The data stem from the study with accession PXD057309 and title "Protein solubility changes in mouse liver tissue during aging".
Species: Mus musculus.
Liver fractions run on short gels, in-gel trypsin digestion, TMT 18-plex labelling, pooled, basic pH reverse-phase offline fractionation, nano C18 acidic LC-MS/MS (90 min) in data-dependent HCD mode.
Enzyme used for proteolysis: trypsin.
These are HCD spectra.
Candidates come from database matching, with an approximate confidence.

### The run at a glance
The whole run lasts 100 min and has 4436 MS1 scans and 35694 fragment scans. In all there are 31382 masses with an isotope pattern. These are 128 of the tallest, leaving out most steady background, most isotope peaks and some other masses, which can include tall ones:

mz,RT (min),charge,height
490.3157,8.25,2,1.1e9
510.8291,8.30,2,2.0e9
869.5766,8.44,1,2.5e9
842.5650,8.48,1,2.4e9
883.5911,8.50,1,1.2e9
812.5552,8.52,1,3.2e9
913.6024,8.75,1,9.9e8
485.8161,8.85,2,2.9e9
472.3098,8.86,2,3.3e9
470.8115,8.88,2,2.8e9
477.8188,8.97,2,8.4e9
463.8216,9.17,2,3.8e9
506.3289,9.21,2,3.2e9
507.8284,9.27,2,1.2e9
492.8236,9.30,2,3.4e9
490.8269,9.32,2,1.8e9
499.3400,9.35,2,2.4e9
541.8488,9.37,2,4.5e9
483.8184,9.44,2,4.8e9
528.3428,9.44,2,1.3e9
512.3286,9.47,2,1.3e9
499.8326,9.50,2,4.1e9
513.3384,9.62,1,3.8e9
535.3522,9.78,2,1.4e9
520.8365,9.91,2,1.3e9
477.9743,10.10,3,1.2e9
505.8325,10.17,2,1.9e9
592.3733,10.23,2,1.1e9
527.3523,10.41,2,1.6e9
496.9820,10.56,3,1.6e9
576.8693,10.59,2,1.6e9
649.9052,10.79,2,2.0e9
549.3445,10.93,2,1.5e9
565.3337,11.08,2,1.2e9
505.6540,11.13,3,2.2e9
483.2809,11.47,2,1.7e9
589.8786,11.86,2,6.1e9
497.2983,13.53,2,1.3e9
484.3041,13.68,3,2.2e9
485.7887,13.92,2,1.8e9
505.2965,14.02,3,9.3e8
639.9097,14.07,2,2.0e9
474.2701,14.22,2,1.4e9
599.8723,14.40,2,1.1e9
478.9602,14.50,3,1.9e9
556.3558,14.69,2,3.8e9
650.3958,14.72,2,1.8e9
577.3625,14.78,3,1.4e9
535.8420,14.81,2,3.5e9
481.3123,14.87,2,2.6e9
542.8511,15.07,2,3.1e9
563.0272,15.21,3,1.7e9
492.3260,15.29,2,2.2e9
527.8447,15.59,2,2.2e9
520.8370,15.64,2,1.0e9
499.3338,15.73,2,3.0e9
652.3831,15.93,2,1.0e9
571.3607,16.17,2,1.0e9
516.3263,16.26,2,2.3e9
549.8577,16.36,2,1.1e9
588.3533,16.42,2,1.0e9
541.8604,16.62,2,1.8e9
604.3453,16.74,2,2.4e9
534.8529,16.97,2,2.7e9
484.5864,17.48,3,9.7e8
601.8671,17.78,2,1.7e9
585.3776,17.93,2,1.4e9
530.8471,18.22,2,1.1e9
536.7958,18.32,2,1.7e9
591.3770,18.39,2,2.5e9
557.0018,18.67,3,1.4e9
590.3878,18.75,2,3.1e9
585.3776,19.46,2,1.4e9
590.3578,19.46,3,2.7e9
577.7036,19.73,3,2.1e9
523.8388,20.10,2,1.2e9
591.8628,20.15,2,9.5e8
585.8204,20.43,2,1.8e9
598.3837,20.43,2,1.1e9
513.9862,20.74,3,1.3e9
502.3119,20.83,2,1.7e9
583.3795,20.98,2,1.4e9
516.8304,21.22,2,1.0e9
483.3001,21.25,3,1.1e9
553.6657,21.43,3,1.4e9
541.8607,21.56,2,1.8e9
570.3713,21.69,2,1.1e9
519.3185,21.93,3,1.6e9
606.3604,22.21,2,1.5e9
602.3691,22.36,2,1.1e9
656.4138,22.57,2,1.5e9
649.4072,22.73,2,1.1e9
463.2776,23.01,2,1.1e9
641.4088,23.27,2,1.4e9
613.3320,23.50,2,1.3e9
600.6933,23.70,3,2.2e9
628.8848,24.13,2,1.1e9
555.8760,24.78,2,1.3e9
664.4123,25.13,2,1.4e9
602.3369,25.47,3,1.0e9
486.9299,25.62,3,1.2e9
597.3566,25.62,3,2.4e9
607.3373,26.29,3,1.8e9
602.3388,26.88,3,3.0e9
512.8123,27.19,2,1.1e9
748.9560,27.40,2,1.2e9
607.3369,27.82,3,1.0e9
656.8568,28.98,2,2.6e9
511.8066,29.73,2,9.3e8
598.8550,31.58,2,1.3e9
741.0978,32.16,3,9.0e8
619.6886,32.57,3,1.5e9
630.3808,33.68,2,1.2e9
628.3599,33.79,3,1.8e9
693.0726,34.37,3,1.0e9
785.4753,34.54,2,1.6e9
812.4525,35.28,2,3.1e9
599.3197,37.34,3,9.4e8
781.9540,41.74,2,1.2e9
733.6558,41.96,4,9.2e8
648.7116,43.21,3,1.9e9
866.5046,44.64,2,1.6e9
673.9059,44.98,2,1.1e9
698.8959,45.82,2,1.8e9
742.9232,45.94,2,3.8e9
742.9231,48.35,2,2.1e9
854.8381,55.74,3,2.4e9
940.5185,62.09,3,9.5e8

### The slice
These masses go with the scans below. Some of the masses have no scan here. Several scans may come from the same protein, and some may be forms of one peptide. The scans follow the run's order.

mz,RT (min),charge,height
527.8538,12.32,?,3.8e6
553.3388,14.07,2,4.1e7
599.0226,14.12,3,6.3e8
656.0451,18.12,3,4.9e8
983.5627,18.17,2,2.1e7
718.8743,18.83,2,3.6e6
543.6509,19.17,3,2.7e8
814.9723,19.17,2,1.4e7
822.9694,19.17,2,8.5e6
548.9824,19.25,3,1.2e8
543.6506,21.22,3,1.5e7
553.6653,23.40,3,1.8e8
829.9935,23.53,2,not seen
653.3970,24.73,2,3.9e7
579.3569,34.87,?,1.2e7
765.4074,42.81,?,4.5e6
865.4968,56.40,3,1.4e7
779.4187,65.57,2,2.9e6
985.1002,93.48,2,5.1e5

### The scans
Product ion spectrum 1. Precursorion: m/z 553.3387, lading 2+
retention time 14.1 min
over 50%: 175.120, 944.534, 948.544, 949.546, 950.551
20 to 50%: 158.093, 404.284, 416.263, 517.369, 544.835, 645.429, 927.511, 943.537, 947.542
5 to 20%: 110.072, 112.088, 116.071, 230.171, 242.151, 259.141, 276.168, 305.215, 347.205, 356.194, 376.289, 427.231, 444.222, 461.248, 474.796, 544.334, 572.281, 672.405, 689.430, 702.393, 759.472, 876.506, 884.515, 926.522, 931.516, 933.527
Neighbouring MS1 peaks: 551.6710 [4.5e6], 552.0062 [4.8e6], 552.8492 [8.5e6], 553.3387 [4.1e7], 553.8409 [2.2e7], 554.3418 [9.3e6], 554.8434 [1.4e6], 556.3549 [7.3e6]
What each peak is: 175.120 -> y1; 276.168 -> y2; 347.205 -> y3; 461.248 -> y4; 702.393 -> y6; 404.284 -> b1; 517.369 -> b2; 645.429 -> b3; 759.472 -> b4; 158.093 -> y1-NH3; 259.141 -> y2-NH3; 444.222 -> y4-NH3; 572.281 -> y5-NH3; 376.289 -> a1; 544.334 -> p-H2O^2; 356.194 -> int(LQN); 427.231 -> int(LQNA); 112.088 -> immonium R-NH3; 305.215 -> tag ion
Peptide call: [TMTpro]-VLQNATR
Match probability: 0.99
Runners-up: -
Source protein: ELMO domain-containing protein 2 (Elmod2, Q8BGF6)

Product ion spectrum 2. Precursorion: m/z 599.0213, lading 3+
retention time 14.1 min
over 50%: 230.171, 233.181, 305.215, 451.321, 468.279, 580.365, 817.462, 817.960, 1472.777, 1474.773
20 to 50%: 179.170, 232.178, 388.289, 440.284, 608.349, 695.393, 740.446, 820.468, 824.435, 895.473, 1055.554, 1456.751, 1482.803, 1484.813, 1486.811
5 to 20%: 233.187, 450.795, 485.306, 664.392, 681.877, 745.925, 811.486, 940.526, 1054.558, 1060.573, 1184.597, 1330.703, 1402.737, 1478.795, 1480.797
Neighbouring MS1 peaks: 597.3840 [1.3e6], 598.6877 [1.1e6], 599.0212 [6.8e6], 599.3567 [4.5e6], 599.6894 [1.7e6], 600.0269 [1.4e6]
What each peak is: 451.321 -> y1; 580.365 -> y2; 695.393 -> y3; 824.435 -> y4; 895.473 -> y5; 664.392 -> y6^2; 468.279 -> b1; 450.795 -> b2^2; 608.349 -> b5^2; 440.284 -> a1; 305.215 -> tag ion
Peptide call: [TMTpro]-YK[TMTpro]AEDEK[TMTpro]
Match probability: 0.99
Runners-up: -
Source protein: Heat shock cognate 71 kDa protein (Hspa8, P63017)

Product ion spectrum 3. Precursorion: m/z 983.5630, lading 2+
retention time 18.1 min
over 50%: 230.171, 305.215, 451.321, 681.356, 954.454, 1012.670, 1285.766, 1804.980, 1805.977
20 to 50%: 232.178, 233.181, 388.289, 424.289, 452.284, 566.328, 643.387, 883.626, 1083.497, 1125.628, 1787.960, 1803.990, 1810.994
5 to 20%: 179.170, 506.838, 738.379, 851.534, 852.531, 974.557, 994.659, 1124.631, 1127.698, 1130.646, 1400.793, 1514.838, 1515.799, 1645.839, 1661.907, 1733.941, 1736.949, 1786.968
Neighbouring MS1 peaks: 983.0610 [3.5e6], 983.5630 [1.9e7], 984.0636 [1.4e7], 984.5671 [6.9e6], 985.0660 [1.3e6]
What each peak is: 451.321 -> y1; 883.626 -> y2; 1012.670 -> y3; 1127.698 -> y4; 1285.766 -> y6; 643.387 -> y6^2; 1400.793 -> y7; 1514.838 -> y8; 452.284 -> b1; 566.328 -> b2; 681.356 -> b3; 738.379 -> b4; 954.454 -> b6; 1083.497 -> b7; 1515.799 -> b8; 994.659 -> y3-H2O; 424.289 -> a1; 974.557 -> p-H2O^2; 305.215 -> tag ion
Peptide call: [TMTpro]-FNDGTDEK[TMTpro]K[TMTpro]
Match probability: 0.99
Runners-up: -
Source protein: ATP synthase F(1) complex subunit alpha, mitochondrial (Atp5f1a, Q03265)

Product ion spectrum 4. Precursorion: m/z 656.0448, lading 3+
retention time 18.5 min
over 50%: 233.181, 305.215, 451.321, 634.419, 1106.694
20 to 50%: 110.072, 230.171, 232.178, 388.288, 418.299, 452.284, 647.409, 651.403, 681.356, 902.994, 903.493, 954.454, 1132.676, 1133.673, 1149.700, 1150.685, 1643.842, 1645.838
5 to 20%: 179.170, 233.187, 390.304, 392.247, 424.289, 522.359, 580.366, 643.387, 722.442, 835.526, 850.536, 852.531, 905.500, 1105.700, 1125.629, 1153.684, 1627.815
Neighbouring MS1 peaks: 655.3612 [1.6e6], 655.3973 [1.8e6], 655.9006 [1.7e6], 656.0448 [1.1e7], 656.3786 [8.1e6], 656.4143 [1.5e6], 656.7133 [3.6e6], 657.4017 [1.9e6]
Same neutral mass as scan 3, at another charge and at about the same time. Recurring here: that scan's b1, b3, b6, y1 and y6^2.
What each peak is: 451.321 -> y1; 643.387 -> y6^2; 452.284 -> b1; 681.356 -> b3; 954.454 -> b6; 424.289 -> a1; 305.215 -> tag ion
Peptide call: [TMTpro]-FNDGTDEK[TMTpro]K[TMTpro]
Match probability: 0.98
Runners-up: -
Source protein: ATP synthase F(1) complex subunit alpha, mitochondrial (Atp5f1a, Q03265)

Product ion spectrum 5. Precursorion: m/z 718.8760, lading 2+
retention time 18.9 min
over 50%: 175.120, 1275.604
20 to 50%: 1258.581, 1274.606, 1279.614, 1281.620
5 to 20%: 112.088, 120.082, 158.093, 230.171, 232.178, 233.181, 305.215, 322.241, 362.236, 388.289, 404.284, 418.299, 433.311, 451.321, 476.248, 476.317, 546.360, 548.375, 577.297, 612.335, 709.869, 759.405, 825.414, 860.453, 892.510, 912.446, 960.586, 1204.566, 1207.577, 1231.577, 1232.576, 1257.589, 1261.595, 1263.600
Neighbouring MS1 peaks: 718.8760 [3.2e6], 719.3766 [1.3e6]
What each peak is: 175.120 -> y1; 476.248 -> y4; 577.297 -> y5; 825.414 -> y7; 912.446 -> y8; 362.236 -> b1; 612.335 -> b3; 759.405 -> b4; 860.453 -> b5; 158.093 -> y1-NH3; 709.869 -> p-H2O^2; 112.088 -> immonium R-NH3; 120.082 -> immonium F; 305.215 -> tag ion
Peptide call: [TMTpro]-GYSFTTTAER
Match probability: 0.99
Runners-up: -
Source protein: Actin, cytoplasmic 2 (Actg1, P63260) (or a close relative)

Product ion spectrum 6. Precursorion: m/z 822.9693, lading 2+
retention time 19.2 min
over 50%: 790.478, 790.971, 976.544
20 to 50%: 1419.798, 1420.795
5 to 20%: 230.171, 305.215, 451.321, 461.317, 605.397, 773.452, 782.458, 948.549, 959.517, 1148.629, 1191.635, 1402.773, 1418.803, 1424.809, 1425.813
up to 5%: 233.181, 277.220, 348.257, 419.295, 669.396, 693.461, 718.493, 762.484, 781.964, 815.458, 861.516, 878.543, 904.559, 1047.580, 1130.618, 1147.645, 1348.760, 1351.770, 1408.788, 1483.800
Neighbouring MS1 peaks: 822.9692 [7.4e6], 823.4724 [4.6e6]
What each peak is: 451.321 -> y1; 669.396 -> y3; 461.317 -> b1; 790.478 -> b4; 861.516 -> b5; 976.544 -> b6; 1047.580 -> b7; 605.397 -> y3-CH4SO; 773.452 -> b4-NH3; 959.517 -> b6-NH3; 1130.618 -> b8-CH4SO; 762.484 -> a4; 948.549 -> a6; 790.971 -> p-CH4SO^2; 305.215 -> tag ion
Peptide call: [TMTpro]-RLTDADAM[Oxidation]K[TMTpro]
Match probability: 0.99
Runners-up: -
Source protein: ATP synthase F(1) complex subunit alpha, mitochondrial (Atp5f1a, Q03265)

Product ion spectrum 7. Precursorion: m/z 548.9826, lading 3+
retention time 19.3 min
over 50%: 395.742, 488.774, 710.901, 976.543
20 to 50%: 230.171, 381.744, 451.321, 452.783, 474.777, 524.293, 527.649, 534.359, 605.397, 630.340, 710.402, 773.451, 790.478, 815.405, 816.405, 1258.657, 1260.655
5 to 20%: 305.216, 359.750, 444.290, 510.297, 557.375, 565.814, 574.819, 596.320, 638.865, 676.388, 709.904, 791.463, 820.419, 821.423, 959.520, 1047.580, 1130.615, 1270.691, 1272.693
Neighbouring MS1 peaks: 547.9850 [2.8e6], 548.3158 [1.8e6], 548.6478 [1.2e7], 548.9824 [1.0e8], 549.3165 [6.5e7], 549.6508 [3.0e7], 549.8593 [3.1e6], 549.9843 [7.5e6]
Same neutral mass as scan 6, in a different charge state and at about the same time. Recurring here: that scan's b4, b6, b7 and y1.
What each peak is: 451.321 -> y1; 790.478 -> b4; 395.742 -> b4^2; 976.543 -> b6; 488.774 -> b6^2; 1047.580 -> b7; 524.293 -> b7^2; 534.359 -> y2-CH4SO; 605.397 -> y3-CH4SO; 791.463 -> y5-CH4SO; 557.375 -> b2-NH3; 773.451 -> b4-NH3; 959.520 -> b6-NH3; 1130.615 -> b8-CH4SO; 527.649 -> p-CH4SO^3; 305.216 -> tag ion
Peptide call: [TMTpro]-RLTDADAM[Oxidation]K[TMTpro]
Match probability: 0.98
Runners-up: -
Source protein: ATP synthase F(1) complex subunit alpha, mitochondrial (Atp5f1a, Q03265)

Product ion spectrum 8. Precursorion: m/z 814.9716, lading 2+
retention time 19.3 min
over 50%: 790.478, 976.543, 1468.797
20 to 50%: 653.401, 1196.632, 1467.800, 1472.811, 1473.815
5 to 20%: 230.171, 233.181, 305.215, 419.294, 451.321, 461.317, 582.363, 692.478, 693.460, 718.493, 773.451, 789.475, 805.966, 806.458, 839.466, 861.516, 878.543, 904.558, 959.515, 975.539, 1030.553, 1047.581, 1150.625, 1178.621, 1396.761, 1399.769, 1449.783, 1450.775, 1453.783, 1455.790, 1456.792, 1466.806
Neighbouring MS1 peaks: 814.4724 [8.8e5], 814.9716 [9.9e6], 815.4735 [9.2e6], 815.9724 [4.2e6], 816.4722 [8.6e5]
Relative to scan 6, the neutral mass is about 16.00 Da lighter. Shared peaks include that scan's b1, b4, b5, b6, b7 and y1. Shifted by that mass: that scan's y3 to 653.401.
What each peak is: 451.321 -> y1; 582.363 -> y2; 653.401 -> y3; 839.466 -> y5; 461.317 -> b1; 790.478 -> b4; 861.516 -> b5; 976.543 -> b6; 1047.581 -> b7; 1178.621 -> b8; 1150.625 -> y8-H2O; 773.451 -> b4-NH3; 959.515 -> b6-NH3; 1030.553 -> b7-NH3; 805.966 -> p-H2O^2; 806.458 -> p-NH3^2; 305.215 -> tag ion
Peptide call: [TMTpro]-RLTDADAMK[TMTpro]
Match probability: 0.99
Runners-up: -
Source protein: ATP synthase F(1) complex subunit alpha, mitochondrial (Atp5f1a, Q03265)

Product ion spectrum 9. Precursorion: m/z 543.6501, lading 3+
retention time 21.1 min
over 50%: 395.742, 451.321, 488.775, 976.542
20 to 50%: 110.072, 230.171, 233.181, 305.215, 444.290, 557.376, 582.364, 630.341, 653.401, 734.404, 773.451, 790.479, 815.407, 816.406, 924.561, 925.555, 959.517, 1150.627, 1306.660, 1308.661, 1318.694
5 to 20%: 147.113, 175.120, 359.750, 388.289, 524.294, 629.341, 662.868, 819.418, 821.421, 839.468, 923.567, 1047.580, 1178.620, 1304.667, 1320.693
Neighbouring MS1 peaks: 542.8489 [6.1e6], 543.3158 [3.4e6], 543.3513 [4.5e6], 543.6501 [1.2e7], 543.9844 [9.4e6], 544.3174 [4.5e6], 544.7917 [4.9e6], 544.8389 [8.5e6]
The same neutral mass as scan 8, in a different charge state, but 2 min later. Recurring here: scan 8's b4, b6, b7, b8, y1, y2, y3 and y5.
What each peak is: 451.321 -> y1; 582.364 -> y2; 653.401 -> y3; 839.468 -> y5; 790.479 -> b4; 395.742 -> b4^2; 976.542 -> b6; 488.775 -> b6^2; 1047.580 -> b7; 524.294 -> b7^2; 1178.620 -> b8; 557.376 -> b2-NH3; 773.451 -> b4-NH3; 959.517 -> b6-NH3; 1150.627 -> a8; 305.215 -> tag ion
Peptide call: [TMTpro]-RLTDADAMK[TMTpro]
Match probability: 0.99
Runners-up: -
Source protein: ATP synthase F(1) complex subunit alpha, mitochondrial (Atp5f1a, Q03265)

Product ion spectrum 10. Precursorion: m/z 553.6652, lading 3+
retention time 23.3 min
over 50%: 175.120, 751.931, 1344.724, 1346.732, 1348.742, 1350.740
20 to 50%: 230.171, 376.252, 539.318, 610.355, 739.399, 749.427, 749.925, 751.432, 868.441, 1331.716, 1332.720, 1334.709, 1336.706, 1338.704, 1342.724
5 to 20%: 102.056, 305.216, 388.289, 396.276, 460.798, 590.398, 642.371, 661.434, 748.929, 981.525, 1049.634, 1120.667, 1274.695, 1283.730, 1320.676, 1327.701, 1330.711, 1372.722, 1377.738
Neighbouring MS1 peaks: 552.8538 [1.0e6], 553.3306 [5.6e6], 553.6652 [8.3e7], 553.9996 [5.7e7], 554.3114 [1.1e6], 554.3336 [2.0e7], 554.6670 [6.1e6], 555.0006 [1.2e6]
What each peak is: 175.120 -> y1; 396.276 -> y4^2; 460.798 -> y5^2; 1049.634 -> y6; 1120.667 -> y7; 1283.730 -> y8; 642.371 -> y8^2; 376.252 -> b1; 539.318 -> b2; 610.355 -> b3; 739.399 -> b4; 868.441 -> b5; 981.525 -> b6; 590.398 -> y2-NH3; 661.434 -> y3-NH3; 102.056 -> immonium E; 305.216 -> tag ion
Peptide call: [TMTpro]-AYAEELAK[TMTpro]R
Match probability: 0.99
Runners-up: -
Source protein: Very-long-chain 3-oxoacyl-CoA reductase (Hsd17b12, O70503)

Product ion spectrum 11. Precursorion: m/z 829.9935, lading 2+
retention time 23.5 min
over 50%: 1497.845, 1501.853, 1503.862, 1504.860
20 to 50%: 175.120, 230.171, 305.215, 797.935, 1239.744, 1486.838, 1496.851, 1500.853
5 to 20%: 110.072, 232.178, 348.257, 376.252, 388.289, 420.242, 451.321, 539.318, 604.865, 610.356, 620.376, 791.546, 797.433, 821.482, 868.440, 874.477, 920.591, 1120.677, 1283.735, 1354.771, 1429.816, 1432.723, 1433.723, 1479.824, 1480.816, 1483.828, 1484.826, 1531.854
The same neutral mass as scan 10, at another charge and at about the same time. Shared peaks include scan 10's b1, b2, b3, b5, y1, y7 and y8.
What each peak is: 175.120 -> y1; 791.546 -> y4; 920.591 -> y5; 1120.677 -> y7; 1283.735 -> y8; 376.252 -> b1; 539.318 -> b2; 610.356 -> b3; 868.440 -> b5; 348.257 -> a1; 821.482 -> p-NH3^2; 305.215 -> tag ion
Peptide call: [TMTpro]-AYAEELAK[TMTpro]R
Match probability: 0.99
Runners-up: -
Source protein: Very-long-chain 3-oxoacyl-CoA reductase (Hsd17b12, O70503)

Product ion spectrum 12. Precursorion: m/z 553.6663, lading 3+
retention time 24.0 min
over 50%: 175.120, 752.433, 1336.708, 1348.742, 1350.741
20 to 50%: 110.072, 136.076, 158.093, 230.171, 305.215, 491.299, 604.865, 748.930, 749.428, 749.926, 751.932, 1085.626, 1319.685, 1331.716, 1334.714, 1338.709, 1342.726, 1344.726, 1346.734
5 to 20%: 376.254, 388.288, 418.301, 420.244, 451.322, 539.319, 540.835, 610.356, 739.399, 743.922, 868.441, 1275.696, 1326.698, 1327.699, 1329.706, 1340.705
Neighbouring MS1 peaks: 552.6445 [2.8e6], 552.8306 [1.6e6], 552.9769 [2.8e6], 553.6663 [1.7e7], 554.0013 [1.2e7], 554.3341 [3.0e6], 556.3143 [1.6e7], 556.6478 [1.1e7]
Same precursor as scan 10. Recurring here: that scan's b1, b2, b3, b4, b5 and y1.
What each peak is: 175.120 -> y1; 376.254 -> b1; 539.319 -> b2; 610.356 -> b3; 739.399 -> b4; 868.441 -> b5; 158.093 -> y1-NH3; 136.076 -> immonium Y; 305.215 -> tag ion
Peptide call: [TMTpro]-AYAEELAK[TMTpro]R
Match probability: 0.99
Runners-up: -
Source protein: Very-long-chain 3-oxoacyl-CoA reductase (Hsd17b12, O70503)

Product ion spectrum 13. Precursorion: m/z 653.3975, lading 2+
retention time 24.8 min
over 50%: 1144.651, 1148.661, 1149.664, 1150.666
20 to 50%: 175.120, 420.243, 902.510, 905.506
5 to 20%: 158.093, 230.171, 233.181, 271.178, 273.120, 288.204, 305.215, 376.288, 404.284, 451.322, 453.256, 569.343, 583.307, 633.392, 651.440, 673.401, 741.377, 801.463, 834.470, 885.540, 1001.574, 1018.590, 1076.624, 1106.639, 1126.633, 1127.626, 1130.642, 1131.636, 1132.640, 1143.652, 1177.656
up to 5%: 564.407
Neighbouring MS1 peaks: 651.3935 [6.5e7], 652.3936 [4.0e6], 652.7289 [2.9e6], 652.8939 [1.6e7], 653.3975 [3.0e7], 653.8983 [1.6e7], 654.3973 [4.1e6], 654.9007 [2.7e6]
What each peak is: 175.120 -> y1; 288.204 -> y2; 673.401 -> y6; 801.463 -> y7; 902.510 -> y8; 404.284 -> b1; 633.392 -> b3; 834.470 -> b5; 905.506 -> b6; 1018.590 -> b7; 158.093 -> y1-NH3; 271.178 -> y2-NH3; 569.343 -> y5-NH3; 376.288 -> a1; 273.120 -> int(SNA); 305.215 -> tag ion
Peptide call: [TMTpro]-VTQSNAILR
Match probability: 0.99
Runners-up: -
Source protein: Glutathione S-transferase Mu 3 (Gstm3, P19639) (or a close relative)

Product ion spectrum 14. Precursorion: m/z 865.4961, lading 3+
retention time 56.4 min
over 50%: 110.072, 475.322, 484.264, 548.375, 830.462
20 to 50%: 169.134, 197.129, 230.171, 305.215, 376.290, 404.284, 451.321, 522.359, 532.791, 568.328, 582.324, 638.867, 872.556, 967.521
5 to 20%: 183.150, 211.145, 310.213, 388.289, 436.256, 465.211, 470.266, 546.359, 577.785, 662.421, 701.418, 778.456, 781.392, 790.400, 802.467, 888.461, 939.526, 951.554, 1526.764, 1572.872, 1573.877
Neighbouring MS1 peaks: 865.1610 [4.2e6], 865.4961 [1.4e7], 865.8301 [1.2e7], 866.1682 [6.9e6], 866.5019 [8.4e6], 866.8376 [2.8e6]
What each peak is: 451.321 -> y1; 548.375 -> y2; 662.421 -> y3; 872.556 -> y5; 404.284 -> b1; 475.322 -> b2; 701.418 -> b4; 830.462 -> b5; 967.521 -> b6; 484.264 -> b6^2; 532.791 -> b7^2; 376.290 -> a1; 802.467 -> a5; 939.526 -> a6; 183.150 -> int(PL-CO); 211.145 -> int(PL); 110.072 -> immonium H; 305.215 -> tag ion
Peptide call: [TMTpro]-VAPEEHPMLLTEAPLNPK[TMTpro]
Match probability: 0.99
Runners-up: -
Source protein: a variant or close relative of Actin, cytoplasmic 2 (Actg1, P63260)

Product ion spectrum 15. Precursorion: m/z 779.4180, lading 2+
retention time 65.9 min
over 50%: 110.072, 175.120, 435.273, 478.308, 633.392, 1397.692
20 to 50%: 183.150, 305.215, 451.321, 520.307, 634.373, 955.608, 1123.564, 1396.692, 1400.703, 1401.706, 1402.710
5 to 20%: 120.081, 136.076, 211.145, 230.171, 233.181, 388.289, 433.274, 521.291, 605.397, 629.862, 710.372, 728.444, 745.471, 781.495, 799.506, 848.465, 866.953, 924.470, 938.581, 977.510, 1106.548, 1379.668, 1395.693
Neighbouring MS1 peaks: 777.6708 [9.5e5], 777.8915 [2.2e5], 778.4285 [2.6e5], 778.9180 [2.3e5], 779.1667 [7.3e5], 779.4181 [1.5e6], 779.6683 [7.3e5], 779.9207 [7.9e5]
What each peak is: 175.120 -> y1; 435.273 -> y3; 848.465 -> y7; 977.510 -> y8; 1106.548 -> y9; 710.372 -> b3; 1123.564 -> b7; 120.081 -> immonium F; 305.215 -> tag ion
Peptide call: [TMTpro]-FEELNADLFR
Match probability: 0.99
Runners-up: -
Source protein: Heat shock cognate 71 kDa protein (Hspa8, P63017) (or a close relative)

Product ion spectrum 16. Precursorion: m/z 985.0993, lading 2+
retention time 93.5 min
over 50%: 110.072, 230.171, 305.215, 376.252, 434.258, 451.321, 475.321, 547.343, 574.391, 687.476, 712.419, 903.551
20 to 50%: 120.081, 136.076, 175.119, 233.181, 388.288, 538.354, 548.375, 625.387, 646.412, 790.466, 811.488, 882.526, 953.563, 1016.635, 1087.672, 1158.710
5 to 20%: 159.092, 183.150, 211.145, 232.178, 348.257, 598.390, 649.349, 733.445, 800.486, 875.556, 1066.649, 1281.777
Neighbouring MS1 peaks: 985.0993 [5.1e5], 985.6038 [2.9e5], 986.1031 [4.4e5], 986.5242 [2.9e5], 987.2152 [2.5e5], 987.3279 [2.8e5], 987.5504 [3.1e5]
What each peak is: 451.321 -> y1; 538.354 -> y2; 625.387 -> y3; 712.419 -> y4; 811.488 -> y5; 882.526 -> y6; 953.563 -> y7; 1066.649 -> y8; 434.258 -> b1; 547.343 -> b2; 646.412 -> b3; 733.445 -> b4; 790.466 -> b5; 903.551 -> b6; 1016.635 -> b7; 1087.672 -> b8; 1158.710 -> b9; 875.556 -> a6; 305.215 -> tag ion
Peptide call: [TMTpro]-EIVSGLLAAVSSSK[TMTpro]
Match probability: 0.99
Runners-up: -
Source protein: Protein ITPRID2 (Itprid2, Q922B9)

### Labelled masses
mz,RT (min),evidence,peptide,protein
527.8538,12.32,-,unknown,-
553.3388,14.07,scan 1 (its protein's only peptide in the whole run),[TMTpro]-VLQNATR,Elmod2 (rests on one peptide)
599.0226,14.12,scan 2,[TMTpro]-YK[TMTpro]AEDEK[TMTpro],Hspa8
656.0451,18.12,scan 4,[TMTpro]-FNDGTDEK[TMTpro]K[TMTpro],Atp5f1a
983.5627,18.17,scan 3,[TMTpro]-FNDGTDEK[TMTpro]K[TMTpro],Atp5f1a
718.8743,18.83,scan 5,[TMTpro]-GYSFTTTAER,Actg1 (or a close relative)
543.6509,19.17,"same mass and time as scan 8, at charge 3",[TMTpro]-RLTDADAMK[TMTpro],Atp5f1a
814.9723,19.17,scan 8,[TMTpro]-RLTDADAMK[TMTpro],Atp5f1a
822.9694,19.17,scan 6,[TMTpro]-RLTDADAM[Oxidation]K[TMTpro],Atp5f1a
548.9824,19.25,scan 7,[TMTpro]-RLTDADAM[Oxidation]K[TMTpro],Atp5f1a
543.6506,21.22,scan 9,[TMTpro]-RLTDADAMK[TMTpro],Atp5f1a
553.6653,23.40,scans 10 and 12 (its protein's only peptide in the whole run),[TMTpro]-AYAEELAK[TMTpro]R,Hsd17b12 (rests on one peptide)
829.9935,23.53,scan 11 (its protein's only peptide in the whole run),[TMTpro]-AYAEELAK[TMTpro]R,Hsd17b12 (rests on one peptide)
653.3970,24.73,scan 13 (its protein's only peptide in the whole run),[TMTpro]-VTQSNAILR,Gstm3 (or a close relative) (rests on one peptide)
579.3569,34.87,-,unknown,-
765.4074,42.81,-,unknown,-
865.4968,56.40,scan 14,[TMTpro]-VAPEEHPMLLTEAPLNPK[TMTpro],a variant or close relative of Actg1
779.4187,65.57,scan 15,[TMTpro]-FEELNADLFR,Hspa8 (or a close relative)
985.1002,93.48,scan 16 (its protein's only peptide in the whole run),[TMTpro]-EIVSGLLAAVSSSK[TMTpro],Itprid2 (rests on one peptide)

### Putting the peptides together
- Scans 2 and 15: 2 peptides of Heat shock cognate 71 kDa protein (Hspa8, P63017). These scans cover residues 302-311 and 525-531 of its 646 residues. 1 of the peptides could also come from a close relative.
- Scans 3, 4, 6, 7, 8 and 9: 2 peptides of ATP synthase F(1) complex subunit alpha, mitochondrial (Atp5f1a, Q03265). These scans cover residues 232-240 and 262-270 of its 553 residues.
- Scans 5 and 14: 2 peptides of Actin, cytoplasmic 2 (Actg1, P63260) or of its close relatives.